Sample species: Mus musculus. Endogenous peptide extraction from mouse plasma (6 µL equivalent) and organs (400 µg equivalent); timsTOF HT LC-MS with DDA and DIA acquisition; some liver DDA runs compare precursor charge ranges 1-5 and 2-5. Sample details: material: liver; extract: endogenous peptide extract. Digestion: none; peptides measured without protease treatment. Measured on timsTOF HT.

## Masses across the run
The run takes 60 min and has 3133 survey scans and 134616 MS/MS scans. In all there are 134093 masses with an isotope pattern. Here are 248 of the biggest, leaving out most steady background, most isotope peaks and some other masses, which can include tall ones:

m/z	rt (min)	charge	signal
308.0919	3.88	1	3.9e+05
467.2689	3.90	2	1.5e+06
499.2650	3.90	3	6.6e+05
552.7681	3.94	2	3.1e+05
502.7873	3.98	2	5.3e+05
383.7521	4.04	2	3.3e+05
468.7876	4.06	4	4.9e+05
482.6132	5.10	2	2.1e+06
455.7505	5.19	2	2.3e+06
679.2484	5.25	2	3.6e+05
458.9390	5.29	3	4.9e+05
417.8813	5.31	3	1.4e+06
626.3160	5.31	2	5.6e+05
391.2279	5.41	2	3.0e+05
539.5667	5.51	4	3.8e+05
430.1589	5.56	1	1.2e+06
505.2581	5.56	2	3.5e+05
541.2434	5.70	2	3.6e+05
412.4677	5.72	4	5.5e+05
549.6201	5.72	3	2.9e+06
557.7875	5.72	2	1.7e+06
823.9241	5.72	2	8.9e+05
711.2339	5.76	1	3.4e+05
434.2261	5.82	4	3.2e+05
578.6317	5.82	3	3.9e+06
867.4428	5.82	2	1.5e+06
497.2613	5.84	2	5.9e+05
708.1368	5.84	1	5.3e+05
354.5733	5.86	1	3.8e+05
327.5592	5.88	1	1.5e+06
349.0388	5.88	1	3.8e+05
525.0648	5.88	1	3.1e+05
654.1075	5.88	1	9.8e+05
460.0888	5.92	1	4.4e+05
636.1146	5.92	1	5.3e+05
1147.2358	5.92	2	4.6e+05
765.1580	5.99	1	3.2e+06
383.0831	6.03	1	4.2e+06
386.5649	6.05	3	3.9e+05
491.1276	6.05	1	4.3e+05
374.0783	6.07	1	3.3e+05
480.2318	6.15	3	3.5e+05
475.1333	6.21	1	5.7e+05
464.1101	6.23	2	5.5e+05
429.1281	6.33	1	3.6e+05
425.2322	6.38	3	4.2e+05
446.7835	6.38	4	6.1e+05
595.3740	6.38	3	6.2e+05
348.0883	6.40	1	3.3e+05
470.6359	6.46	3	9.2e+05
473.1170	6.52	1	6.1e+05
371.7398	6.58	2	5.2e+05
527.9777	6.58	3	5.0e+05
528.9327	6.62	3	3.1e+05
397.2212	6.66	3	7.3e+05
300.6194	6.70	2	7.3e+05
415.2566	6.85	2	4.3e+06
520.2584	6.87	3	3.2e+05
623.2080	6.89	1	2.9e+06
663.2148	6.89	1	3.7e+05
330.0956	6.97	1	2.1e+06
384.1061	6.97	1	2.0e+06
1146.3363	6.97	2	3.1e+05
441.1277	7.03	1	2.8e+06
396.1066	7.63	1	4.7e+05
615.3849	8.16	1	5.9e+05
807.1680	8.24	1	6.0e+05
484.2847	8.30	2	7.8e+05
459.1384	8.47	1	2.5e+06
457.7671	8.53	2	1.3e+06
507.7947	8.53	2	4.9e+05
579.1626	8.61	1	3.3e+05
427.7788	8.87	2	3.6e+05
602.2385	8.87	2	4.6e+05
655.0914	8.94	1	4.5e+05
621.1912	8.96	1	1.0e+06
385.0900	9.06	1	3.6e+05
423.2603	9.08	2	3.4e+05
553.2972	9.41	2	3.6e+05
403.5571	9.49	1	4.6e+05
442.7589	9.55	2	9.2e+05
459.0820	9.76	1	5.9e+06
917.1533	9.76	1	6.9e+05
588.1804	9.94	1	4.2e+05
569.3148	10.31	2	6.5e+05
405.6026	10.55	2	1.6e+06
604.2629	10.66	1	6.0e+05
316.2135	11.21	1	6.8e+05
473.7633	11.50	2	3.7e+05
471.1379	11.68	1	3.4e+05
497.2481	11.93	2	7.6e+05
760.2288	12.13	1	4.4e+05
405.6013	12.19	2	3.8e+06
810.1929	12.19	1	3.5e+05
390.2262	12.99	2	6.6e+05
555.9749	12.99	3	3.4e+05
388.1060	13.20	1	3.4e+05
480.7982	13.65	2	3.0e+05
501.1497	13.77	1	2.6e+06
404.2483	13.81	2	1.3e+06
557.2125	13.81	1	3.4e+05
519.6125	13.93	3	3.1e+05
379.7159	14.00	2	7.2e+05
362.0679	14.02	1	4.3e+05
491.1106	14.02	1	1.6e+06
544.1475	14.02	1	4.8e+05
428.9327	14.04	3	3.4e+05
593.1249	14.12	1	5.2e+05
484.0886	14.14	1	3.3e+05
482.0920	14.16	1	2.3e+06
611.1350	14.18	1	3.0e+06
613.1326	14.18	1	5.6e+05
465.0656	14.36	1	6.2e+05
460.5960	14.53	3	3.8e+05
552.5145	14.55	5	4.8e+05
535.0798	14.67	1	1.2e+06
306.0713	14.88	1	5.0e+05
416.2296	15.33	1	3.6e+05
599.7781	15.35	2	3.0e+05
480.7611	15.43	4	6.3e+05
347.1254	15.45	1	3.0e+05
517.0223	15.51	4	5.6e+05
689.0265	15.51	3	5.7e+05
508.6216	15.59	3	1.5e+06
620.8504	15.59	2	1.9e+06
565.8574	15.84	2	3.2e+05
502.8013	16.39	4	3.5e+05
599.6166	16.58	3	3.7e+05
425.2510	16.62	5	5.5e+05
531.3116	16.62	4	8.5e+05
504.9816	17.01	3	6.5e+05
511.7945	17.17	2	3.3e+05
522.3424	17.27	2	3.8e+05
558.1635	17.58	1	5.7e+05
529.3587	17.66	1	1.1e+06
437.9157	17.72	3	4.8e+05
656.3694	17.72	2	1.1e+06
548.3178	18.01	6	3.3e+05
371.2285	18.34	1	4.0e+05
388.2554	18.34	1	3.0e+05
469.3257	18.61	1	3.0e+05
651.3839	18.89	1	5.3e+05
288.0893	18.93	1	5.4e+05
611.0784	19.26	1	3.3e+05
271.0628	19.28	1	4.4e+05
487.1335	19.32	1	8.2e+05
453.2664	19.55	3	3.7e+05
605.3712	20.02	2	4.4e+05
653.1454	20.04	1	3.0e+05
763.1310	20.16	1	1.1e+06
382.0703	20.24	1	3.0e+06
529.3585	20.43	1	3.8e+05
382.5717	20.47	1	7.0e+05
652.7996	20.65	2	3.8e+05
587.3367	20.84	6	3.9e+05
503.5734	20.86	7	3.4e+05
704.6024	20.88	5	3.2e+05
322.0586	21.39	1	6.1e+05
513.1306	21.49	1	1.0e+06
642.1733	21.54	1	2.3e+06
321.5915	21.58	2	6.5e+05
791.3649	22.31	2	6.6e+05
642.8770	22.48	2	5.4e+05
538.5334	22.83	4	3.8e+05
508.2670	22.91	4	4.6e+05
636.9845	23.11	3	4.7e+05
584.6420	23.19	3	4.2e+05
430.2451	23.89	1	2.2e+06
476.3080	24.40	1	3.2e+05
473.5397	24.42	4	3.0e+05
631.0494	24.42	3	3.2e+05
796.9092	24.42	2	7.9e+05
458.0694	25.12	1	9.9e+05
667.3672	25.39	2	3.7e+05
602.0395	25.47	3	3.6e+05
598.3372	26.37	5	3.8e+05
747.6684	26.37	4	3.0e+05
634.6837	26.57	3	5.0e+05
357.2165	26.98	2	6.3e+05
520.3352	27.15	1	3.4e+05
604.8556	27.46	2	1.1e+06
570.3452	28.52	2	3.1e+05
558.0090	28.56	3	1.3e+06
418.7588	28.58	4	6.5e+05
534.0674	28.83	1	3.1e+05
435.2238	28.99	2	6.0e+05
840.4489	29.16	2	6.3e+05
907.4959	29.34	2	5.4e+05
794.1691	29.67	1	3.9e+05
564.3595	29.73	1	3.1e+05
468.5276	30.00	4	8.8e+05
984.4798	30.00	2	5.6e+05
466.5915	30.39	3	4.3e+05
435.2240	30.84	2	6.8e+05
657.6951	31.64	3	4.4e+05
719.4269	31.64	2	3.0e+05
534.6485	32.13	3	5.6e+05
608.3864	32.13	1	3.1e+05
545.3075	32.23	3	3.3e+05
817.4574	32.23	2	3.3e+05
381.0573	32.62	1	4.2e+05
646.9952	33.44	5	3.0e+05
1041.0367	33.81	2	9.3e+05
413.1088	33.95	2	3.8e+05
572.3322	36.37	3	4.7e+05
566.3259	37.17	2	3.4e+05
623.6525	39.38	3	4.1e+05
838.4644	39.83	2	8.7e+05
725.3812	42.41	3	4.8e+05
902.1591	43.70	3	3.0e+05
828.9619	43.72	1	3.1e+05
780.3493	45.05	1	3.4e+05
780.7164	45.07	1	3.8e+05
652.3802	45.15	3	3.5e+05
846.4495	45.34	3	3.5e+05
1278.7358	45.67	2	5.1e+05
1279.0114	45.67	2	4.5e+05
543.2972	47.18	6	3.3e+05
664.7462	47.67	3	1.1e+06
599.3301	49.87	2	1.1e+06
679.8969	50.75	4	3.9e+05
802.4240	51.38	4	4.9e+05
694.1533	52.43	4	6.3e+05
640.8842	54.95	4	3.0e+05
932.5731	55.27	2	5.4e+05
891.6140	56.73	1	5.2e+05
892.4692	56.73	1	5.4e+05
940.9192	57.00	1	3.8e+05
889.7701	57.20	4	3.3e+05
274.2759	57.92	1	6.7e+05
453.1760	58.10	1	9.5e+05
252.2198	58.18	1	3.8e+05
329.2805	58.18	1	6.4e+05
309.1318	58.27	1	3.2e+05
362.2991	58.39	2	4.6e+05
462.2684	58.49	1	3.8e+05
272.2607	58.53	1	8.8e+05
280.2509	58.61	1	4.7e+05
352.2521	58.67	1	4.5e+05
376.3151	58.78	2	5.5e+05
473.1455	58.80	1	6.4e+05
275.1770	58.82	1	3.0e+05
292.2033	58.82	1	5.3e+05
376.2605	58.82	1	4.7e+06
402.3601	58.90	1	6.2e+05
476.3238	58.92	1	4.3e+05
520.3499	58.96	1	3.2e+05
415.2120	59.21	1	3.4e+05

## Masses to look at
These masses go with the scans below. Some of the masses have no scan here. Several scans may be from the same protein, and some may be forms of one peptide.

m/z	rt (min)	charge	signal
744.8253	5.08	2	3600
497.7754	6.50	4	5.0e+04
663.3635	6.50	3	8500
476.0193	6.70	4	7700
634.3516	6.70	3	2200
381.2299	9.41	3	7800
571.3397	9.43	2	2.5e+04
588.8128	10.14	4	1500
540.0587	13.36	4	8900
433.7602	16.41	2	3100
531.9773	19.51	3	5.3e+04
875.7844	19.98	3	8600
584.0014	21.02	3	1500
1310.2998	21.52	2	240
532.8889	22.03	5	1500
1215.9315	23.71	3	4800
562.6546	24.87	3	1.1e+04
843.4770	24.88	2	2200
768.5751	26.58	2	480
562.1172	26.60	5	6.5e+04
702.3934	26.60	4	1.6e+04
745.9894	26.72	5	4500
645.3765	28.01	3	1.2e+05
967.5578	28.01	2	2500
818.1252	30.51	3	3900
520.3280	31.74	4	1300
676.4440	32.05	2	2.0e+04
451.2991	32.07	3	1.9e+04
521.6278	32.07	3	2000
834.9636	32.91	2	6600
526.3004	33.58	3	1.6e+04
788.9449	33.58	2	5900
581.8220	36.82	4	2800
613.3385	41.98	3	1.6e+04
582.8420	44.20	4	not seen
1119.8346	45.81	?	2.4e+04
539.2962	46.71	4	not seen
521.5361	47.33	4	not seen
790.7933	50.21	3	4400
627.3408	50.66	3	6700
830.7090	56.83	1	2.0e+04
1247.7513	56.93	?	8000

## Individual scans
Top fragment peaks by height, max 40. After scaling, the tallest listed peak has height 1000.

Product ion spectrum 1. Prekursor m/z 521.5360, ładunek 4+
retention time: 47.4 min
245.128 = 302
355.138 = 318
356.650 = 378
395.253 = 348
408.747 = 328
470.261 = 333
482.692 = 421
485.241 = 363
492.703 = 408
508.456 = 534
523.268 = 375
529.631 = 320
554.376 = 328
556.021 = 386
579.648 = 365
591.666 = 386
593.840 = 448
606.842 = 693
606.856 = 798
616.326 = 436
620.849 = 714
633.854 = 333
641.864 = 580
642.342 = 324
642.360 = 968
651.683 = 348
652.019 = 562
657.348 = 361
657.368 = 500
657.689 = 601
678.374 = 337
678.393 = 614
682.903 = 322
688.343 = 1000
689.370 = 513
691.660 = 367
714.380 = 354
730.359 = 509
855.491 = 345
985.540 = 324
Rank 1: LARTMDIPRSVLNFRFF [90%]
Annotated peaks: 616.326 [y4] | 620.849 [b11++] | 641.864 [y10++] | 657.348 [y16+++] | 688.343 [b6] | 730.359 [y5] | 985.540 [y16++]

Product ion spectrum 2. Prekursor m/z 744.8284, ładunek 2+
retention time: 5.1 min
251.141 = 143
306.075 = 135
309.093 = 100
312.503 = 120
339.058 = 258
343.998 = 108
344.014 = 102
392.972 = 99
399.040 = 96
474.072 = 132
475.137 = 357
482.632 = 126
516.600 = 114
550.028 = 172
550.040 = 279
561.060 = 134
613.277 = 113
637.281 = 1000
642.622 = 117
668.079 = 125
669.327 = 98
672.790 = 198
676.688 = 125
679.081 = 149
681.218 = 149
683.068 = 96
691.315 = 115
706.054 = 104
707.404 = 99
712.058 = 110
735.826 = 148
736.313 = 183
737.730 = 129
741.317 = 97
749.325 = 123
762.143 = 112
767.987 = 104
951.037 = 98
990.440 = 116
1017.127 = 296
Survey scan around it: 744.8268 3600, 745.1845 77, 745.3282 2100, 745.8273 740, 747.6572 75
Rank 1: SGAPDAGGQGGGGGGGSSR [90%]
Annotated peaks: 637.281 [y16++] | 691.315 [y9] | 735.826 [parent-H2O++] | 736.313 [parent-NH3++] | 741.317 [b9] | 990.440 [y13]

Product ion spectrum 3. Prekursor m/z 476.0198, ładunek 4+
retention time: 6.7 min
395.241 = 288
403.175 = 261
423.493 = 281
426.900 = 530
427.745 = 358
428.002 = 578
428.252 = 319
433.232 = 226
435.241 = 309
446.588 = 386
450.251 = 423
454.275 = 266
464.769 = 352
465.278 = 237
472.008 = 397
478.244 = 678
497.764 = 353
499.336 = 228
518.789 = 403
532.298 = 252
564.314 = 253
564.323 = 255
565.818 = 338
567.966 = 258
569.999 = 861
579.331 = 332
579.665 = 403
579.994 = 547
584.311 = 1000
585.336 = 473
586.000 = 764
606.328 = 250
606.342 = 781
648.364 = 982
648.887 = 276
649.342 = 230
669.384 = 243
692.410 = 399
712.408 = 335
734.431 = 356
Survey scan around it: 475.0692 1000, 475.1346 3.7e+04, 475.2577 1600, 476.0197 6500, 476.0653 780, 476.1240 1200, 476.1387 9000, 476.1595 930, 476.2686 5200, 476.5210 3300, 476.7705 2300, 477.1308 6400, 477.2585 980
Rank 1: ARSYKKMESKKRELF [99%]
Annotated peaks: 433.232 [b7++] | 446.588 [b11+++] | 450.251 [a4] | 454.275 [y7++] | 478.244 [b4] | 497.764 [b8++] | 518.789 [y8++] | 564.314 [y4] | 579.331 [b14+++] | 579.665 [b14+++ isotope] | 579.994 [b14+++ 2nd isotope] | 584.311 [y9++] | 606.342 [b5] | 648.364 [y10++] | 669.384 [b11++] | 692.410 [y5] | 712.408 [y11++] | 734.431 [b6]

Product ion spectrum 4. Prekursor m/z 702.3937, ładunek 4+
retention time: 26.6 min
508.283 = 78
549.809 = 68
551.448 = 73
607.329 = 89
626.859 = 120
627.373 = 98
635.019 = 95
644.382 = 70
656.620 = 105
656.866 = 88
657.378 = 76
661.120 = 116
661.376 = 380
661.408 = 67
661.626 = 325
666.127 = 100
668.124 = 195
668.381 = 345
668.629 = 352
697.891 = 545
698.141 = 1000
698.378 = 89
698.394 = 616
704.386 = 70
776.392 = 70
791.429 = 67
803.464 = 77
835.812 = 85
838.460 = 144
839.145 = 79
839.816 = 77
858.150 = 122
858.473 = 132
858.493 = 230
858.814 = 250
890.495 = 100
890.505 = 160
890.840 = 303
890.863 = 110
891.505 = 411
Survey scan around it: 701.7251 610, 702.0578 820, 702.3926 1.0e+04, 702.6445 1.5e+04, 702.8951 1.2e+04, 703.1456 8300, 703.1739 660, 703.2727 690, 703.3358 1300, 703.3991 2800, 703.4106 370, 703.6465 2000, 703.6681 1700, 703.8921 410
Rank 1: HPGSQRKPPLDAKQIEEARKVFKF [90%]
Annotated peaks: 549.809 [b10++] | 607.329 [b11++] | 668.124 [y23++++] | 668.381 [y23++++ isotope] | 668.629 [y23++++ 2nd isotope] | 697.891 [y11++] | 698.141 [parent-NH3++++] | 698.378 [b13-NH3++] | 698.394 [parent-NH3++++ isotope] | 791.429 [b7] | 838.460 [b22+++] | 839.145 [y21+++] | 858.150 [y22+++] | 890.505 [y23+++] | 890.840 [y23+++ isotope]

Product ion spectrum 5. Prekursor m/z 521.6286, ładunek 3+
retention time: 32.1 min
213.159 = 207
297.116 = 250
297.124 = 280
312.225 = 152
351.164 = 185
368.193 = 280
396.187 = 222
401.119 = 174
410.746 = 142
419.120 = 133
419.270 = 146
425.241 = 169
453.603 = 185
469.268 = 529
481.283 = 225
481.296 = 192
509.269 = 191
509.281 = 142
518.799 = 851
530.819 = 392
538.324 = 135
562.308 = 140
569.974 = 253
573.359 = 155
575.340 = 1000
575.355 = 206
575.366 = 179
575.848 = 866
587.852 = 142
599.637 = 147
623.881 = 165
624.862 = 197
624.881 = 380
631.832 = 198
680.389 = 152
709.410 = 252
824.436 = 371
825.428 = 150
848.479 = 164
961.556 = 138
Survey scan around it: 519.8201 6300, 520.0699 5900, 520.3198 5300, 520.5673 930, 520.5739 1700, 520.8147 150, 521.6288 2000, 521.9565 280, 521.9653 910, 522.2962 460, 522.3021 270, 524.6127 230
Rank 1: EGQVLVLDGRGHLLG [90%]
Annotated peaks: 213.159 [internal VL] | 297.116 [b3-H2O] | 312.225 [internal VLV] | 396.187 [b4-H2O] | 469.268 [y9++] | 509.269 [b5-H2O] | 518.799 [y10++] | 575.340 [y11++] | 624.881 [y12++] | 680.389 [y13-NH3++] | 709.410 [y7] | 824.436 [y8]

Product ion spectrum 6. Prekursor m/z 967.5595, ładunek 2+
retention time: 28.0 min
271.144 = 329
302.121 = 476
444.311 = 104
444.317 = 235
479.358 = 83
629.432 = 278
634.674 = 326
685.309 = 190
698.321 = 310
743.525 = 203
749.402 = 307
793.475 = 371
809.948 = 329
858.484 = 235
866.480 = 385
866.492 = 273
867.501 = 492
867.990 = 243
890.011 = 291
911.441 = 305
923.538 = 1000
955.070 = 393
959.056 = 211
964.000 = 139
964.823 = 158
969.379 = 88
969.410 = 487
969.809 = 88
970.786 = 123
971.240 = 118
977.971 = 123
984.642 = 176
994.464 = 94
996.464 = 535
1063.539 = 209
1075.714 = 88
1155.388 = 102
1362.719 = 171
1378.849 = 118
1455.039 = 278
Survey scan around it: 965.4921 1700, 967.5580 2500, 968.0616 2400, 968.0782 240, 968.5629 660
Rank 1: GVNADVEKHLELGKKLLA [99%]
Annotated peaks: 271.144 [b3] | 444.317 [y4] | 629.432 [y6] | 685.309 [b7] | 809.948 [b15++] | 866.492 [b16++] | 959.056 [parent-NH3++] | 984.642 [y9] | 1063.539 [b10] | 1362.719 [b13] | 1378.849 [y12]

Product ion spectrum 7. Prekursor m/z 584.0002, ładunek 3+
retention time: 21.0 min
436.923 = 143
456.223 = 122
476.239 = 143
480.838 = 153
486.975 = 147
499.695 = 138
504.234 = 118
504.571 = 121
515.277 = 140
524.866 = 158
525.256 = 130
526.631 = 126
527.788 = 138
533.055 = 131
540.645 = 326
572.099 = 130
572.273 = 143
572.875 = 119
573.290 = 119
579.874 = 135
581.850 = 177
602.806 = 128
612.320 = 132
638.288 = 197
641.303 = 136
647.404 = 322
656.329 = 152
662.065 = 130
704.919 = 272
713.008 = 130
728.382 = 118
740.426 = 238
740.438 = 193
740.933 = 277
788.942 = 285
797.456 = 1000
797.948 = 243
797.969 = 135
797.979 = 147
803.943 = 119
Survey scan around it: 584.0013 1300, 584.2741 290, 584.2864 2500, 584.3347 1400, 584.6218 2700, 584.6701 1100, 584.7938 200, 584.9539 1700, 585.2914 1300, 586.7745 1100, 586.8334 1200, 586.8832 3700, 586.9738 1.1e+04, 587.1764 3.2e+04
Rank 1: GVNADVEKHLELGKKL [90%]
Annotated peaks: 647.404 [y11++] | 704.919 [y12++] | 740.426 [y13++] | 740.933 [y13++ isotope] | 788.942 [y14-NH3++] | 797.456 [y14++]

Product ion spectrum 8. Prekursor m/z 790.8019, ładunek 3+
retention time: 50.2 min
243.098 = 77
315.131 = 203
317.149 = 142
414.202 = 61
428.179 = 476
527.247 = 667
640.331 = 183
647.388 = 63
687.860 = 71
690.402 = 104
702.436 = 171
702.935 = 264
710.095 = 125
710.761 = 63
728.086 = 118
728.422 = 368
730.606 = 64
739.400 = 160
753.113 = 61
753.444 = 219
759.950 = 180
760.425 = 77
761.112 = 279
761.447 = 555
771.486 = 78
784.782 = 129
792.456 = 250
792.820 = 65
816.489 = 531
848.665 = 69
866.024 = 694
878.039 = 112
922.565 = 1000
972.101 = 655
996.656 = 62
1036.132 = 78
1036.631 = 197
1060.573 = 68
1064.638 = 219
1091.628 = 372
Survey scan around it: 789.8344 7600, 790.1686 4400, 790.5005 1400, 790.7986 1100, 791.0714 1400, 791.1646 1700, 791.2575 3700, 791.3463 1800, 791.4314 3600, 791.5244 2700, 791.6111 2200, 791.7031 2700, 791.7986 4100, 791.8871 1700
Rank 1: (ac)-AEGQVLVLDGRGHLLGRLAAIVA [90%]
Annotated peaks: 243.098 [b2] | 315.131 [internal EGQ] | 414.202 [internal EGQV] | 428.179 [b4] | 527.247 [b5] | 640.331 [b6] | 687.860 [b13++] | 702.436 [y14++] | 702.935 [y14++ isotope] | 710.095 [y21+++] | 739.400 [b7] | 753.113 [y22+++] | 759.950 [y15++] | 784.782 [parent-H2O+++] | 816.489 [y16++] | 866.024 [y17++] | 922.565 [y18++] | 972.101 [y19++] | 996.656 [y10] | 1036.132 [y20++] | 1064.638 [y21++] | 1091.628 [b21++]

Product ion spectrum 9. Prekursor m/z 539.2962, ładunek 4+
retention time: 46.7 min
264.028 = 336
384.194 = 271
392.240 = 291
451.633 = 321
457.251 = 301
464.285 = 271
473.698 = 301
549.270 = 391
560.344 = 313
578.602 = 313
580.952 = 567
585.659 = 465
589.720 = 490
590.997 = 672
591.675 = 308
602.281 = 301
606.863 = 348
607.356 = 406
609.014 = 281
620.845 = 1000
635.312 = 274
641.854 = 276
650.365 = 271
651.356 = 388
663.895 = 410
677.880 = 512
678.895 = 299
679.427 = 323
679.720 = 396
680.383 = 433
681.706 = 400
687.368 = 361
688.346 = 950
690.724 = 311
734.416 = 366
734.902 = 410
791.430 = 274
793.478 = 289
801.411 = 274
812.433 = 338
Compared with scan 1, this peptide measures about 71.04 Da heavier. The peaks in common include scan 1's b6 and b11++. Shifted by that mass: that scan's y4 to 687.368 (y5 here), y5 to 801.411 (y6 here).
Rank 1: LARTMDIPRSVLNFRFFA [90%]
Annotated peaks: 384.194 [y3] | 590.997 [b15+++] | 620.845 [b11++] | 687.368 [y5] | 688.346 [b6] | 734.416 [b13++] | 791.430 [y13++] | 801.411 [y6]

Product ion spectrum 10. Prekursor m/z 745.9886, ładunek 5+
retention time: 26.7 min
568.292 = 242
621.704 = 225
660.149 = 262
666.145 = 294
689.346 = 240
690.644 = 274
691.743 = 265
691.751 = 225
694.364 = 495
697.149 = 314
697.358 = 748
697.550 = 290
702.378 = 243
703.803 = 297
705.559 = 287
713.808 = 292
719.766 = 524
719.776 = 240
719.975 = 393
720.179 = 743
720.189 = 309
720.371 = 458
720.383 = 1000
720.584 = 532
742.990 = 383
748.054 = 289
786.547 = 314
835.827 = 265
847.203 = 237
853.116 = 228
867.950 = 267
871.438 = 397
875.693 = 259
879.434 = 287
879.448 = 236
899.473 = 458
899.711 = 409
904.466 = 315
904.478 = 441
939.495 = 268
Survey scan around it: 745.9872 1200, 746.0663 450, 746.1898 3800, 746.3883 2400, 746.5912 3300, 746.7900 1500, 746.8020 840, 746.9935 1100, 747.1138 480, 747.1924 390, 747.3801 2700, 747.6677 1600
Rank 1: unassigned

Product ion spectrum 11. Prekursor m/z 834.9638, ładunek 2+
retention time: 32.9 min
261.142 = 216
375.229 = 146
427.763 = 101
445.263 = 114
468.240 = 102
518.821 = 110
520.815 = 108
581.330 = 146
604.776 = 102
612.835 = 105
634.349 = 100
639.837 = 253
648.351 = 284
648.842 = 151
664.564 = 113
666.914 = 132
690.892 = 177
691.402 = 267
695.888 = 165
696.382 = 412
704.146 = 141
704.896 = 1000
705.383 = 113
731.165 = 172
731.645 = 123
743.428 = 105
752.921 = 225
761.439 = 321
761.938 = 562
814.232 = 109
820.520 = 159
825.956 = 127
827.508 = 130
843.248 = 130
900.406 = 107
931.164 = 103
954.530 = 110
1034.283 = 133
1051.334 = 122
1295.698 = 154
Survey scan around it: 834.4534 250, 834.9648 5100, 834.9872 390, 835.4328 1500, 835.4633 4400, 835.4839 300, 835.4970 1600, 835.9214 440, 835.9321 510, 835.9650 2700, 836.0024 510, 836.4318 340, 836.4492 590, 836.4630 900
Rank 1: (pyro)-QIKDLKGTSGNVALLE [90%]
Annotated peaks: 261.142 [y2] | 445.263 [y4] | 468.240 [b4] | 581.330 [b5] | 612.835 [b12++] | 639.837 [b13-NH3++] | 648.351 [b13++] | 695.888 [b14-H2O++] | 696.382 [b14-NH3++] | 704.896 [b14++] | 752.921 [b15-NH3++] | 761.439 [b15++] | 761.938 [b15++ isotope] | 825.956 [parent-H2O++] | 954.530 [b9] | 1295.698 [b13]

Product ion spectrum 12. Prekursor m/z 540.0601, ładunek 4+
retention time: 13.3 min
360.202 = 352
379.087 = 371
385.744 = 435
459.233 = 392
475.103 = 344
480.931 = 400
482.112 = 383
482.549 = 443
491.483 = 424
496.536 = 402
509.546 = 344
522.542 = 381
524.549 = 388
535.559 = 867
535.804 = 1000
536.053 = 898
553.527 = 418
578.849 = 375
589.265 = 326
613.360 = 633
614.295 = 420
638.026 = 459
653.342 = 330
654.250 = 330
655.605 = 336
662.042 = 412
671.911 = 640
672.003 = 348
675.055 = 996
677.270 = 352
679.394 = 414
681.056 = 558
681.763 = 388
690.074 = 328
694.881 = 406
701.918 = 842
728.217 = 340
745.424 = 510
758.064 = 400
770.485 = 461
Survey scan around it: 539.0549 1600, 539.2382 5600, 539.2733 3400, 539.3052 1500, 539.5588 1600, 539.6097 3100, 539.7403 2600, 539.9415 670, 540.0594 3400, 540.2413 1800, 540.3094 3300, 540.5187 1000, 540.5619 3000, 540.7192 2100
Rank 1: GSRTGPLSGKKFGNPGEKLVK [60%]
Annotated peaks: 385.744 [y7++] | 459.233 [b5] | 535.559 [parent-H2O++++] | 535.804 [parent-NH3++++] | 536.053 [parent-NH3++++ isotope] | 638.026 [b19+++] | 770.485 [y7]

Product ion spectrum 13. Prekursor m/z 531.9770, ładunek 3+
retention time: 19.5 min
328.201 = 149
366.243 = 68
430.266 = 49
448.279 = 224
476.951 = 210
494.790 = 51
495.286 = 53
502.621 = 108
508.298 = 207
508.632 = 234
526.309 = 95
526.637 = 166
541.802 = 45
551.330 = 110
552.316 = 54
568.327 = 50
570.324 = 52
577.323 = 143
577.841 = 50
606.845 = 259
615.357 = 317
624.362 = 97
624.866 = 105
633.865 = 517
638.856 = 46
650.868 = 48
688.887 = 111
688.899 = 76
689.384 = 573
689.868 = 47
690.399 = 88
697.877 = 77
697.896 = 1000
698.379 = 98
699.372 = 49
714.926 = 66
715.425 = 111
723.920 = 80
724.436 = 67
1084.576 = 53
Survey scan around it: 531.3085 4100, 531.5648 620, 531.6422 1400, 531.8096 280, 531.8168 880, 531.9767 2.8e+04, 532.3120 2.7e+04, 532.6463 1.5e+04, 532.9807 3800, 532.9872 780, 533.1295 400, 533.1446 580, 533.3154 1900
Rank 1: AKQIEEARKVFKF [99%]
Annotated peaks: 328.201 [b3] | 448.279 [y7++] | 508.298 [y12+++] | 508.632 [y12+++ isotope] | 526.309 [parent-NH3+++] | 552.316 [b5-H2O] | 568.327 [b10-H2O++] | 570.324 [b5] | 577.323 [y9++] | 624.866 [y10-H2O++] | 633.865 [y10++] | 650.868 [b11++] | 688.887 [y11-H2O++] | 689.384 [y11-NH3++] | 697.896 [y11++] | 699.372 [b6] | 714.926 [b12++] | 715.425 [b12++ isotope]

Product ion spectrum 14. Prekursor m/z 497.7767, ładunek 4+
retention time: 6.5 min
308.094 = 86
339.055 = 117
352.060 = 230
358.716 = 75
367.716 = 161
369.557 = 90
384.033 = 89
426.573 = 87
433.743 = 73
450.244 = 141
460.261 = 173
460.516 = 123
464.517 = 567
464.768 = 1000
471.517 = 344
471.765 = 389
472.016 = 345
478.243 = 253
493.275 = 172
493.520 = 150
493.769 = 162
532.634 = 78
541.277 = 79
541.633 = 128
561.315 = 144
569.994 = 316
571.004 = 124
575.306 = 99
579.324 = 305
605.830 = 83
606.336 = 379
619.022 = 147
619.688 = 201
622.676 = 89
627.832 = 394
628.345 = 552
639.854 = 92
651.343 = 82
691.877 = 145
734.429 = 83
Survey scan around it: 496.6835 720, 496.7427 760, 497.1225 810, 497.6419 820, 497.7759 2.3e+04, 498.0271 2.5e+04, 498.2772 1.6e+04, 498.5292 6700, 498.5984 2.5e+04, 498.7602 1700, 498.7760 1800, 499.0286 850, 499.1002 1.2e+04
Compared with scan 3, this peptide measures about 87.03 Da heavier. The peaks in common include that scan's b4, b5, b6 and b14+++. Moved by the same mass, divided by the ion's charge: scan 3's b8++ to 541.277 (b9++ here), y4 to 651.343 (y5 here), y9++ to 627.832 (y10++ here), y10++ to 691.877 (y11++ here).
Rank 1: ARSYKKMESKKRELFS [99%]
Annotated peaks: 358.716 [b6-H2O++] | 367.716 [b6++] | 450.244 [a4] | 478.243 [b4] | 493.275 [parent-H2O++++] | 493.520 [parent-NH3++++] | 493.769 [parent-NH3++++ isotope] | 541.277 [b9++] | 541.633 [b13+++] | 579.324 [b14+++] | 606.336 [b5] | 627.832 [y10++] | 628.345 [b15+++] | 651.343 [y5] | 691.877 [y11++] | 734.429 [b6]

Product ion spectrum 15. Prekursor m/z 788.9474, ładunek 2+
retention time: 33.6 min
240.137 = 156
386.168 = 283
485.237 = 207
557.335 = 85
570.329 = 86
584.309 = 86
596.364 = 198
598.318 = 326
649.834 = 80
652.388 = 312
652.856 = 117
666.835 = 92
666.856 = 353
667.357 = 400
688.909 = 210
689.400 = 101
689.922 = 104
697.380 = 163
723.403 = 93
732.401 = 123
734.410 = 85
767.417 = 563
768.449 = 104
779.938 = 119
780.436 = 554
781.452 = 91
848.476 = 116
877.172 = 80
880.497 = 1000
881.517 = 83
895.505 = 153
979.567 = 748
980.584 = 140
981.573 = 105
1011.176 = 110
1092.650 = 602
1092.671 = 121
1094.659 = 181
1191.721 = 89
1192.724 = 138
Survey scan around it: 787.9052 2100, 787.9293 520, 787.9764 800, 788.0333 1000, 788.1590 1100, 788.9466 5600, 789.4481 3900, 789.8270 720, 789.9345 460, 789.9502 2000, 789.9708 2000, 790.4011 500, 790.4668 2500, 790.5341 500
Rank 1: AEGQVLVLDGRGHLL [99%]
Annotated peaks: 386.168 [b4] | 485.237 [b5] | 570.329 [a6] | 596.364 [y11++] | 598.318 [b6] | 652.388 [y6] | 666.856 [b13++] | 667.357 [b13++ isotope] | 688.909 [y13++] | 697.380 [b7] | 723.403 [b14++] | 767.417 [y7] | 779.938 [parent-H2O++] | 780.436 [parent-NH3++] | 880.497 [y8] | 979.567 [y9] | 1092.650 [y10] | 1191.721 [y11]

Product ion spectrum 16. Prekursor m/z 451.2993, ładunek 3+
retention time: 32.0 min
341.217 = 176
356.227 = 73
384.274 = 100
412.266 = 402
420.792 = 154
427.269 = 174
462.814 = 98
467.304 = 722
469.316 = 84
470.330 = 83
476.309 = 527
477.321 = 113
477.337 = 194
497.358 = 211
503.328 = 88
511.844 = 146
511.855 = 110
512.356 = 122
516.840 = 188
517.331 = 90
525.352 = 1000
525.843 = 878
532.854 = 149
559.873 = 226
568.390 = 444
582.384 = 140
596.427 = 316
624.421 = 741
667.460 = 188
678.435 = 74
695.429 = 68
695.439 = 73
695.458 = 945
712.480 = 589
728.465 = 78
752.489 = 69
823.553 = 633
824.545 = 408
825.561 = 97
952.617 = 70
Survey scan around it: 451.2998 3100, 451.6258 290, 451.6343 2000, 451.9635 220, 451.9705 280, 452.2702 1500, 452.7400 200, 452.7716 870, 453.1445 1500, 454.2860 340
Rank 1: RLAAIVAKQVLLG [99%]
Annotated peaks: 341.217 [internal QVL] | 356.227 [y7-NH3++] | 384.274 [a4] | 412.266 [b4] | 427.269 [internal VAKQ] | 467.304 [b9-H2O++] | 469.316 [internal KQVL] | 476.309 [b9++] | 497.358 [a5] | 516.840 [b10-H2O++] | 517.331 [b10-NH3++] | 525.352 [b5] | 525.843 [b10++] | 582.384 [b11++] | 596.427 [a6] | 624.421 [b6] | 667.460 [a7] | 678.435 [b7-NH3] | 695.458 [b7] | 728.465 [y7] | 823.553 [b8]

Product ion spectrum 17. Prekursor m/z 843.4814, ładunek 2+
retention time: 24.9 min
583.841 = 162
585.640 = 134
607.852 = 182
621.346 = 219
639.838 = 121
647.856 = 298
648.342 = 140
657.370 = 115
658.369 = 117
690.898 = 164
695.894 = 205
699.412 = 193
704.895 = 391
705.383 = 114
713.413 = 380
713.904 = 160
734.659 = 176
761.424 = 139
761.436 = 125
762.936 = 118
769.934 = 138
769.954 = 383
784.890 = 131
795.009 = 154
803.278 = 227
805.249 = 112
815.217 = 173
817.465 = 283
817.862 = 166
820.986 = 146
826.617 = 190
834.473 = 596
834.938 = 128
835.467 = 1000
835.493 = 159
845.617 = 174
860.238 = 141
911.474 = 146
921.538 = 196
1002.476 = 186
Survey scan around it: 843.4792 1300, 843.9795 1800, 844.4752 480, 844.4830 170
Relative to scan 11, the neutral mass is about 17.04 Da heavier. Moved by the same mass, divided by the ion's charge: scan 11's b12++ to 621.346, b14++ to 713.413, b15++ to 769.954.
Rank 1: QIKDLKGTSGNVALLE [90%]
Annotated peaks: 621.346 [b12++] | 647.856 [b13-H2O++] | 648.342 [b13-NH3++] | 658.369 [y6] | 704.895 [b14-NH3++] | 713.413 [b14++] | 713.904 [y14-H2O++] | 761.436 [b15-NH3++] | 769.954 [b15++] | 834.473 [parent-H2O++]

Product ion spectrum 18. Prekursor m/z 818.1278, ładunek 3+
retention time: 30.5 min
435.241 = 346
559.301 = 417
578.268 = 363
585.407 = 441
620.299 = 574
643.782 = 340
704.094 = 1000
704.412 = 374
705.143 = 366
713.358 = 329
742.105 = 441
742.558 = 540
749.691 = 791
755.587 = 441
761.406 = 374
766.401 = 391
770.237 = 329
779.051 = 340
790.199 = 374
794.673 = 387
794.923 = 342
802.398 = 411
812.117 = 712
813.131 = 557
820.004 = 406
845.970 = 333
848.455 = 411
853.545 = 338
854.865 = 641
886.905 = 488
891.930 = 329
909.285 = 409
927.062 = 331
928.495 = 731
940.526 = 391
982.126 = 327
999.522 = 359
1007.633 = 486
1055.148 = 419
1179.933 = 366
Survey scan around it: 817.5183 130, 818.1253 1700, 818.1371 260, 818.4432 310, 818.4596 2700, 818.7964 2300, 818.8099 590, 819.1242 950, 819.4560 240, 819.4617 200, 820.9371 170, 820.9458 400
Rank 1: (ac)-ADDPSAADRNVEIWKIKKLIK [60%]
Annotated peaks: 585.407 [y9++] | 742.558 [y6] | 812.117 [parent-H2O+++] | 1055.148 [y18++]

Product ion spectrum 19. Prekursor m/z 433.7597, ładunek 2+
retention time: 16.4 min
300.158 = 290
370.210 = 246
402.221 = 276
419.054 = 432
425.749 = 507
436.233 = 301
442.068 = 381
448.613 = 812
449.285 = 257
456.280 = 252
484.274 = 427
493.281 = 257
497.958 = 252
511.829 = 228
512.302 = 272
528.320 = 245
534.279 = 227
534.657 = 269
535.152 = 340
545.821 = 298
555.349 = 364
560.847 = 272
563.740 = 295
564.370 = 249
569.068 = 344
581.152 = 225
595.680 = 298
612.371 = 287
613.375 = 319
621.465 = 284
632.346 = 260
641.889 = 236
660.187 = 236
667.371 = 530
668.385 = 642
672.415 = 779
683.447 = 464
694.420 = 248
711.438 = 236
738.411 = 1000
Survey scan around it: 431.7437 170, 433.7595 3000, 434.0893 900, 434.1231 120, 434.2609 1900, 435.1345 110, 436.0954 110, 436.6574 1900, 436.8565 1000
Rank 1: KALADLVH [95%]
Annotated peaks: 612.371 [b6] | 667.371 [y6] | 683.447 [a7] | 694.420 [b7-NH3] | 711.438 [b7] | 738.411 [y7]

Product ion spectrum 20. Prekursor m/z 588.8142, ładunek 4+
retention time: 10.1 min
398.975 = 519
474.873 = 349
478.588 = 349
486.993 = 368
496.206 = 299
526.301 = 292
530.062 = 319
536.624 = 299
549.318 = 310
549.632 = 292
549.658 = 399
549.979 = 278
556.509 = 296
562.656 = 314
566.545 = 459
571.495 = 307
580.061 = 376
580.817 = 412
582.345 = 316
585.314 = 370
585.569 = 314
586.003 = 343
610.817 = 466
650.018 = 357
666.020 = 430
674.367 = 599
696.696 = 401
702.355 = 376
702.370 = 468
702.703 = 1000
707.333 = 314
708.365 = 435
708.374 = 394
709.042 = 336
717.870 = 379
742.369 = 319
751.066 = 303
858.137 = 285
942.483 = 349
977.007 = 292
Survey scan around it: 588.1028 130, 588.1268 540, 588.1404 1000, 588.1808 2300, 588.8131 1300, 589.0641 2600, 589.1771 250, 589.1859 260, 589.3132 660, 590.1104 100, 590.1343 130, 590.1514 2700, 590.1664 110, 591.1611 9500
Rank 1: TKQSFDLSVKAQYKKNSDKH [60%]; else NVWGKVEADLAGHGQEVLIGLF [10%]
The fragments do not clearly separate these candidates.
Annotated peaks (best match): 707.333 [b6] | 708.365 [y18+++] | 751.066 [y19+++]

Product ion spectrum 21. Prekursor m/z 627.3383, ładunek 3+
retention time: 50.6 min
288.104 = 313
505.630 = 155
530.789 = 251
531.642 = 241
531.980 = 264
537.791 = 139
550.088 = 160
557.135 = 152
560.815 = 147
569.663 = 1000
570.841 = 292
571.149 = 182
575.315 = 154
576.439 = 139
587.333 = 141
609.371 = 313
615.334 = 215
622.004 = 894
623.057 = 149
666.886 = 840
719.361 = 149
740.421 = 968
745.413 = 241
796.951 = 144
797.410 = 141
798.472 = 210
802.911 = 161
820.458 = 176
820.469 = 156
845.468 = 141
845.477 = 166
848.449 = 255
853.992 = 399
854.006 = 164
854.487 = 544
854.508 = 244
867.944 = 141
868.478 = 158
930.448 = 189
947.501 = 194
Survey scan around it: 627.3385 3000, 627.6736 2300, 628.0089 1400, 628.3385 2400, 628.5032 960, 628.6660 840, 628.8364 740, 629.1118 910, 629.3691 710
Rank 1: (ac)-MNIFDRKINFDALLK [90%]
Annotated peaks: 288.104 [b2] | 530.789 [b8++] | 531.642 [y13+++] | 531.980 [y13+++ isotope] | 569.663 [y14+++] | 609.371 [y10++] | 666.886 [y11++] | 740.421 [y12++] | 796.951 [y13++] | 820.458 [y7] | 845.468 [y14-NH3++] | 853.992 [y14++] | 854.487 [y14++ isotope] | 930.448 [b7-NH3]

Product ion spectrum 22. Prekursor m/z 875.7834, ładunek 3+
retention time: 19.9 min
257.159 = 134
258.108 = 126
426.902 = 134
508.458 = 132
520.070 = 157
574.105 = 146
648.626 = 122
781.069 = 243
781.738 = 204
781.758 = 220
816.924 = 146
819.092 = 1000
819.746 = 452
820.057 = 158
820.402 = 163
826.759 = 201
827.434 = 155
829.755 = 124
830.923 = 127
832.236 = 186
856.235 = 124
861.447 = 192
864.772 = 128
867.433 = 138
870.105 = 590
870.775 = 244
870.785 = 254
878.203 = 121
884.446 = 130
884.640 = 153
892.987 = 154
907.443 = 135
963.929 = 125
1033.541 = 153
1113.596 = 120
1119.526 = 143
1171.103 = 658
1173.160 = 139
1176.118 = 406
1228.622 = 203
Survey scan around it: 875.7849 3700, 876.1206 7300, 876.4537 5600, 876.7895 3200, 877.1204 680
Rank 1: VANPNSAIFGGARPREEVVQKEQE [60%]
Annotated peaks: 257.159 [a3] | 258.108 [y2-H2O] | 781.069 [y21+++] | 870.105 [parent-NH3+++] | 1171.103 [y21++]

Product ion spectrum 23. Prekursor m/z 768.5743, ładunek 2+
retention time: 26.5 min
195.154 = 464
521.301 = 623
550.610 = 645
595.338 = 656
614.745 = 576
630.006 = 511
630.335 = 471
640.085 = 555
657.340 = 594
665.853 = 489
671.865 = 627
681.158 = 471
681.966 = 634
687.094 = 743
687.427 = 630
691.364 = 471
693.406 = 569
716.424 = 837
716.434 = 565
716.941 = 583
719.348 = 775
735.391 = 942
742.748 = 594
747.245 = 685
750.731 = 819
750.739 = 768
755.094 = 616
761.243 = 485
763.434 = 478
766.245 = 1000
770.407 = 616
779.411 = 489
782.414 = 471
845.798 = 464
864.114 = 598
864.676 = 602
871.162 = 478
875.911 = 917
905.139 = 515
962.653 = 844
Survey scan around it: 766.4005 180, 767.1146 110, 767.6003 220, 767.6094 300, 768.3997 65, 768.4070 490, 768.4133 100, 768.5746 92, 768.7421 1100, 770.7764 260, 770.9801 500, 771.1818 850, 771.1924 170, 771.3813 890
Rank 1: none found

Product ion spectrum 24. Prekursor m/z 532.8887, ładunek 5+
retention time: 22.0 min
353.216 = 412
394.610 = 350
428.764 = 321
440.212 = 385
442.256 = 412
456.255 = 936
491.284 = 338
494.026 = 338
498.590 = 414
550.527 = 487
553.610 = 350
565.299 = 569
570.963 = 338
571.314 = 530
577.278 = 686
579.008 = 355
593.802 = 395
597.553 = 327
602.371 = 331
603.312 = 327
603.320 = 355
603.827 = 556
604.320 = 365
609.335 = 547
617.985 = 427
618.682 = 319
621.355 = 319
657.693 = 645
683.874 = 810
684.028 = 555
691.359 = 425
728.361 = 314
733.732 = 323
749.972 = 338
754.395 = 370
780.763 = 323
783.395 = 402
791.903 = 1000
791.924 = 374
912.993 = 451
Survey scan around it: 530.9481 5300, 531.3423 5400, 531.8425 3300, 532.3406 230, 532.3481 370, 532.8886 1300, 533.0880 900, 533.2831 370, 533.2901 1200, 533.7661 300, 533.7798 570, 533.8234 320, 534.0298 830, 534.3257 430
Rank 1: HIPDNLFLKTDGRVKYTMNRNK [90%]
Annotated peaks: 440.212 [internal IPDN] | 456.255 [y11+++] | 570.963 [y14+++] | 577.278 [b5] | 657.693 [y16+++] | 683.874 [y11++] | 754.395 [b13++] | 783.395 [y13-NH3++] | 791.903 [y13++]

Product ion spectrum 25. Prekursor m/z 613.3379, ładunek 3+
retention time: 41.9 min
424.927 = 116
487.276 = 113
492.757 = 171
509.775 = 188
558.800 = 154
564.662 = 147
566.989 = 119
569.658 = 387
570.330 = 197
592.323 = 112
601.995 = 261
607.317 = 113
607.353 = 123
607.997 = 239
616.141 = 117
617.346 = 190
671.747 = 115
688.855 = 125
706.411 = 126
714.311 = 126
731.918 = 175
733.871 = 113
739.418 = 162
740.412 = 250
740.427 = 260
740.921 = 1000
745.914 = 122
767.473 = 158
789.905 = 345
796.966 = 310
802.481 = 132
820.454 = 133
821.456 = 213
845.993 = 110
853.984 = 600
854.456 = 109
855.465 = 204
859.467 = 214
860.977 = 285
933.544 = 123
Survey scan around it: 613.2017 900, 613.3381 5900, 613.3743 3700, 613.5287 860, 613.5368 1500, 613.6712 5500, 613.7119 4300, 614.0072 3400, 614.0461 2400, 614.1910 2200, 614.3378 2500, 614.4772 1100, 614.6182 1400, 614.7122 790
Against scan 21, this peptide measures about 42.00 Da lighter. Recurring here: that scan's y7, y12++, y13++, y14++ and y14+++. Shifted by that mass, divided by the ion's charge: that scan's b8++ to 509.775.
Rank 1: MNIFDRKINFDALLK [99%]
Annotated peaks: 509.775 [b8++] | 569.658 [y14+++] | 688.855 [b11-H2O++] | 706.411 [y6] | 731.918 [y12-NH3++] | 740.427 [y12++] | 789.905 [b13++] | 796.966 [y13++] | 820.454 [y7] | 853.984 [y14++] | 933.544 [y8]

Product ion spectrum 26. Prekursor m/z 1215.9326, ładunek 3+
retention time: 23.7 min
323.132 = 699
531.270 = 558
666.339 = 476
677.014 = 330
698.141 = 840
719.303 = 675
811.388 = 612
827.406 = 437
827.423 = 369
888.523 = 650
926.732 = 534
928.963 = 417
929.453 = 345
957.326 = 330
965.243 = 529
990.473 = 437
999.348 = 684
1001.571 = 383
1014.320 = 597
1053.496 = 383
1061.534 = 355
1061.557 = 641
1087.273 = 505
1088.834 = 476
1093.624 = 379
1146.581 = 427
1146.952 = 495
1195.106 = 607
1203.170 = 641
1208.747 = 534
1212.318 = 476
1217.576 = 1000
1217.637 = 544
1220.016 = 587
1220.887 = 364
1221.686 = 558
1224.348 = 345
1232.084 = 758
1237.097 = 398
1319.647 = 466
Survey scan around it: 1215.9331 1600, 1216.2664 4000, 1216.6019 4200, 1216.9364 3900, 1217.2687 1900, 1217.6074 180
Rank 1: unidentified

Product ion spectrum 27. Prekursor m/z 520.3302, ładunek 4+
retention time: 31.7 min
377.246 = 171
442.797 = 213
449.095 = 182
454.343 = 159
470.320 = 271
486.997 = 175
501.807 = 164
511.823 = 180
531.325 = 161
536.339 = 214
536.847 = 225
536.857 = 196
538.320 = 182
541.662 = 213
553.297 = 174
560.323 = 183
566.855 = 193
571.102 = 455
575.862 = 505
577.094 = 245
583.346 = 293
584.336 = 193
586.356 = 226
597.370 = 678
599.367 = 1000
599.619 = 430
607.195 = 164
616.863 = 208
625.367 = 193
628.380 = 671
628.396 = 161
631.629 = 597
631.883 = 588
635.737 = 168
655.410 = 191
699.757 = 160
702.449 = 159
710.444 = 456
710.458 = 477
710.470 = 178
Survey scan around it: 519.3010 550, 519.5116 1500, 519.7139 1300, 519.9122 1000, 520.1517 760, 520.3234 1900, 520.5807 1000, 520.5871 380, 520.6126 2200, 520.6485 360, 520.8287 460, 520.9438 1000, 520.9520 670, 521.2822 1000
Rank 1: AGQLKVIIPSPKRPVKLFS [60%]
Annotated peaks: 536.339 [y9++] | 597.370 [b6] | 628.380 [y11++] | 710.458 [b7]

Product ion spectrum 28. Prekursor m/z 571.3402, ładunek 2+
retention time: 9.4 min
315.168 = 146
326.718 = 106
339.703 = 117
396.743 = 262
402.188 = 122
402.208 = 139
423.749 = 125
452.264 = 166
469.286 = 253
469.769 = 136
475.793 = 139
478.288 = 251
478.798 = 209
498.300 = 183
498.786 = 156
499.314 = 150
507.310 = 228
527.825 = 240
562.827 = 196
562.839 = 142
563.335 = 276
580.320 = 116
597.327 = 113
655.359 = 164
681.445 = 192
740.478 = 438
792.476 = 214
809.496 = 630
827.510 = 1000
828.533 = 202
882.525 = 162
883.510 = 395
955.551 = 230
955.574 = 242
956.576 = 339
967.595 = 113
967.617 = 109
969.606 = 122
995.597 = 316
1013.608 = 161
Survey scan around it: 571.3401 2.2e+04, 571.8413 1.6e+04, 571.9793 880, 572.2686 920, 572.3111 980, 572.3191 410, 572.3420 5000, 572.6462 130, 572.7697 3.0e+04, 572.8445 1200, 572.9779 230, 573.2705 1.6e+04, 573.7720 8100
Rank 1: SVQSPRKVLQ [99%]
Annotated peaks: 315.168 [b3] | 469.286 [y8-H2O++] | 469.769 [y8-NH3++] | 478.288 [y8++] | 498.300 [b9++] | 527.825 [y9++] | 562.827 [parent-NH3++] | 655.359 [b6] | 740.478 [y6] | 809.496 [y7-H2O] | 827.510 [y7] | 882.525 [b8] | 955.574 [y8] | 995.597 [b9]

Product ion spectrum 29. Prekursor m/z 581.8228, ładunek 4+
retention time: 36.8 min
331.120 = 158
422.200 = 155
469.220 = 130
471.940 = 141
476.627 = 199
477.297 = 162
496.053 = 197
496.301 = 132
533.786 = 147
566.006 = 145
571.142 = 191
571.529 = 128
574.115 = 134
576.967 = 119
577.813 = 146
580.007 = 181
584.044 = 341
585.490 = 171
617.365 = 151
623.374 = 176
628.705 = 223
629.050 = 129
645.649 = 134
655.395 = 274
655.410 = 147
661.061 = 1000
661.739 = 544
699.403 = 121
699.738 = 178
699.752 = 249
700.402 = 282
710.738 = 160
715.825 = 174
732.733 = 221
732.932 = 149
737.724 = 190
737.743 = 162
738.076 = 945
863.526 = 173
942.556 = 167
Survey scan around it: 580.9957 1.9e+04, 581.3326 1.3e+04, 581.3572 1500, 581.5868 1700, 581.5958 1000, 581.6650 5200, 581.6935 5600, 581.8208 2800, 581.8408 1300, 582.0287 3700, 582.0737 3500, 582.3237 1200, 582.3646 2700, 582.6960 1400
Rank 1: (ac)-ADDPSAADRNVEIWKIKKLI [60%]
Annotated peaks: 628.705 [y16+++] | 661.061 [y17+++] | 699.403 [y18+++] | 699.738 [y18+++ isotope] | 737.743 [y19+++] | 863.526 [y14++] | 942.556 [y16++]

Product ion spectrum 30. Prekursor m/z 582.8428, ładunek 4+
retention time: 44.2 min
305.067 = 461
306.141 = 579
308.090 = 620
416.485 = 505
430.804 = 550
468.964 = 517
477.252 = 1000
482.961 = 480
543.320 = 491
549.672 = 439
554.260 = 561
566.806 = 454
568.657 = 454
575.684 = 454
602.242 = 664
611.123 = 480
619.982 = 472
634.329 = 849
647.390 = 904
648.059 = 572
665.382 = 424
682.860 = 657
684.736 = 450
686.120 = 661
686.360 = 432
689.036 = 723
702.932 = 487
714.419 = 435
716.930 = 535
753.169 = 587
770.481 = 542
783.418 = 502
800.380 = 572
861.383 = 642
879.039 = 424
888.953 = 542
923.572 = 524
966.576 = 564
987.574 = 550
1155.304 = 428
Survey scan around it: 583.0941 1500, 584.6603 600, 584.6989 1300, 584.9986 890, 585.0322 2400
Rank 1: AEGQVLVLDGRGHLLGRLAAIVA [60%]
Annotated peaks: 770.481 [y8]

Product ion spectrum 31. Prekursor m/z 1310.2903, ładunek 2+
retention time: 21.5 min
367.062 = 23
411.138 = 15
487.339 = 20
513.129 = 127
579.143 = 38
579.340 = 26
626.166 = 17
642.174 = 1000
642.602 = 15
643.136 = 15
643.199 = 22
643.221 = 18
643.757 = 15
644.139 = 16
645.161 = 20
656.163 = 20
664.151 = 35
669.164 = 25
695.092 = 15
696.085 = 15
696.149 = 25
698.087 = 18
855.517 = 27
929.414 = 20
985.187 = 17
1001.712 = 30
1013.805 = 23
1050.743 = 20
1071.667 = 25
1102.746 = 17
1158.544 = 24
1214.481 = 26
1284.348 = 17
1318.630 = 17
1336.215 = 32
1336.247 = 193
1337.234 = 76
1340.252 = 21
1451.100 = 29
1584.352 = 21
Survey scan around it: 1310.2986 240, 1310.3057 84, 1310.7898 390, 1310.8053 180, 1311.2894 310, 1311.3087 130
Rank 1: unassigned

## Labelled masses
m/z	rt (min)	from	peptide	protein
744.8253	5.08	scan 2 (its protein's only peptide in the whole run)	SGAPDAGGQGGGGGGGSSR	Emc10 (rests on one peptide)
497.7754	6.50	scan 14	ARSYKKMESKKRELFS	Tmt1b
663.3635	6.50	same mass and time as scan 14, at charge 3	ARSYKKMESKKRELFS	Tmt1b
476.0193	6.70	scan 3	ARSYKKMESKKRELF	Tmt1b
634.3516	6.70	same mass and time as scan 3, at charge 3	ARSYKKMESKKRELF	Tmt1b
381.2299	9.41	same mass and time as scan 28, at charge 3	SVQSPRKVLQ	Tmt1b
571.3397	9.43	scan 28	SVQSPRKVLQ	Tmt1b
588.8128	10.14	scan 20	TKQSFDLSVKAQYKKNSDKH (uncertain)	Apob, if the peptide is right
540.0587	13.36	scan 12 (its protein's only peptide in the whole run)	GSRTGPLSGKKFGNPGEKLVK (uncertain)	Ddx5, if the peptide is right (rests on one peptide)
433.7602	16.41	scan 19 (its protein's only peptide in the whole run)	KALADLVH	Fech (rests on one peptide)
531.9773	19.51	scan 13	AKQIEEARKVFKF	Gsta2
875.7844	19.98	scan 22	VANPNSAIFGGARPREEVVQKEQE (uncertain)	Eif4h, if the peptide is right
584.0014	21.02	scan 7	GVNADVEKHLELGKKL	Dnajc3
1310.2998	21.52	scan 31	unknown	-
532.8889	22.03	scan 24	HIPDNLFLKTDGRVKYTMNRNK	Apob
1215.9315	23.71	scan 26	unknown	-
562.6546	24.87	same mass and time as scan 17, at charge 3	QIKDLKGTSGNVALLE	Tmt1b
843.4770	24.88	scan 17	QIKDLKGTSGNVALLE	Tmt1b
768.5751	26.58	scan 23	unknown	-
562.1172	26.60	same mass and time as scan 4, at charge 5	HPGSQRKPPLDAKQIEEARKVFKF	Gsta2
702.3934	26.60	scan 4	HPGSQRKPPLDAKQIEEARKVFKF	Gsta2
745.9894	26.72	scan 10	unknown	-
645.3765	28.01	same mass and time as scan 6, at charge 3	GVNADVEKHLELGKKLLA	Dnajc3
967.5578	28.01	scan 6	GVNADVEKHLELGKKLLA	Dnajc3
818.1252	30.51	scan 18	(ac)-ADDPSAADRNVEIWKIKKLIK (uncertain)	Etf1, if the peptide is right
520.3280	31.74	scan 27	AGQLKVIIPSPKRPVKLFS (uncertain)	Apob, if the peptide is right
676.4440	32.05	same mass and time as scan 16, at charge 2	RLAAIVAKQVLLG	Rpl13a
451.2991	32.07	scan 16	RLAAIVAKQVLLG	Rpl13a
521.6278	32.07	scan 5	EGQVLVLDGRGHLLG	Rpl13a
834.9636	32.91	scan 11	(pyro)-QIKDLKGTSGNVALLE	Tmt1b
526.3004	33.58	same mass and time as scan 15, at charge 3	AEGQVLVLDGRGHLL	Rpl13a
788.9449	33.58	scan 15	AEGQVLVLDGRGHLL	Rpl13a
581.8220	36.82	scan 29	(ac)-ADDPSAADRNVEIWKIKKLI (uncertain)	Etf1, if the peptide is right
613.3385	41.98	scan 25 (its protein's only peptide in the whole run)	MNIFDRKINFDALLK	Tmbim6 (rests on one peptide)
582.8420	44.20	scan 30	AEGQVLVLDGRGHLLGRLAAIVA (uncertain)	Rpl13a, if the peptide is right
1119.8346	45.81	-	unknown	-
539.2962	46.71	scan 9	LARTMDIPRSVLNFRFFA	Aldh8a1
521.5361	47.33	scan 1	LARTMDIPRSVLNFRFF	Aldh8a1
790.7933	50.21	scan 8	(ac)-AEGQVLVLDGRGHLLGRLAAIVA	Rpl13a
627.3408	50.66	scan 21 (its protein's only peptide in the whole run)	(ac)-MNIFDRKINFDALLK	Tmbim6 (rests on one peptide)
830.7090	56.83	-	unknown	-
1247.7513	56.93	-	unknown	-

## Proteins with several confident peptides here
- Scans 1 and 9: 2 peptides of 2-aminomuconic semialdehyde dehydrogenase (Aldh8a1, Q8BH00). These scans cover residues 101-118 of its 487 residues.
- Scans 3, 11, 14, 17 and 28: 4 peptides of Thiol S-methyltransferase TMT1B (Tmt1b, Q9DD20). These scans cover residues 45-76 and 149-158 of its 244 residues.
- Scans 4 and 13: 2 peptides of Glutathione S-transferase A2 (Gsta2, P10648). These scans cover residues 199-222 of its 222 residues.
- Scans 5, 8, 15 and 16: 4 peptides of Large ribosomal subunit protein uL13 (Rpl13a, P19253). These scans cover residues 2-30 of its 203 residues. Scan 30 may belong here too.
- Scans 6 and 7: 2 peptides of DnaJ homolog subfamily C member 3 (Dnajc3, Q91YW3). These scans cover residues 32-49 of its 504 residues.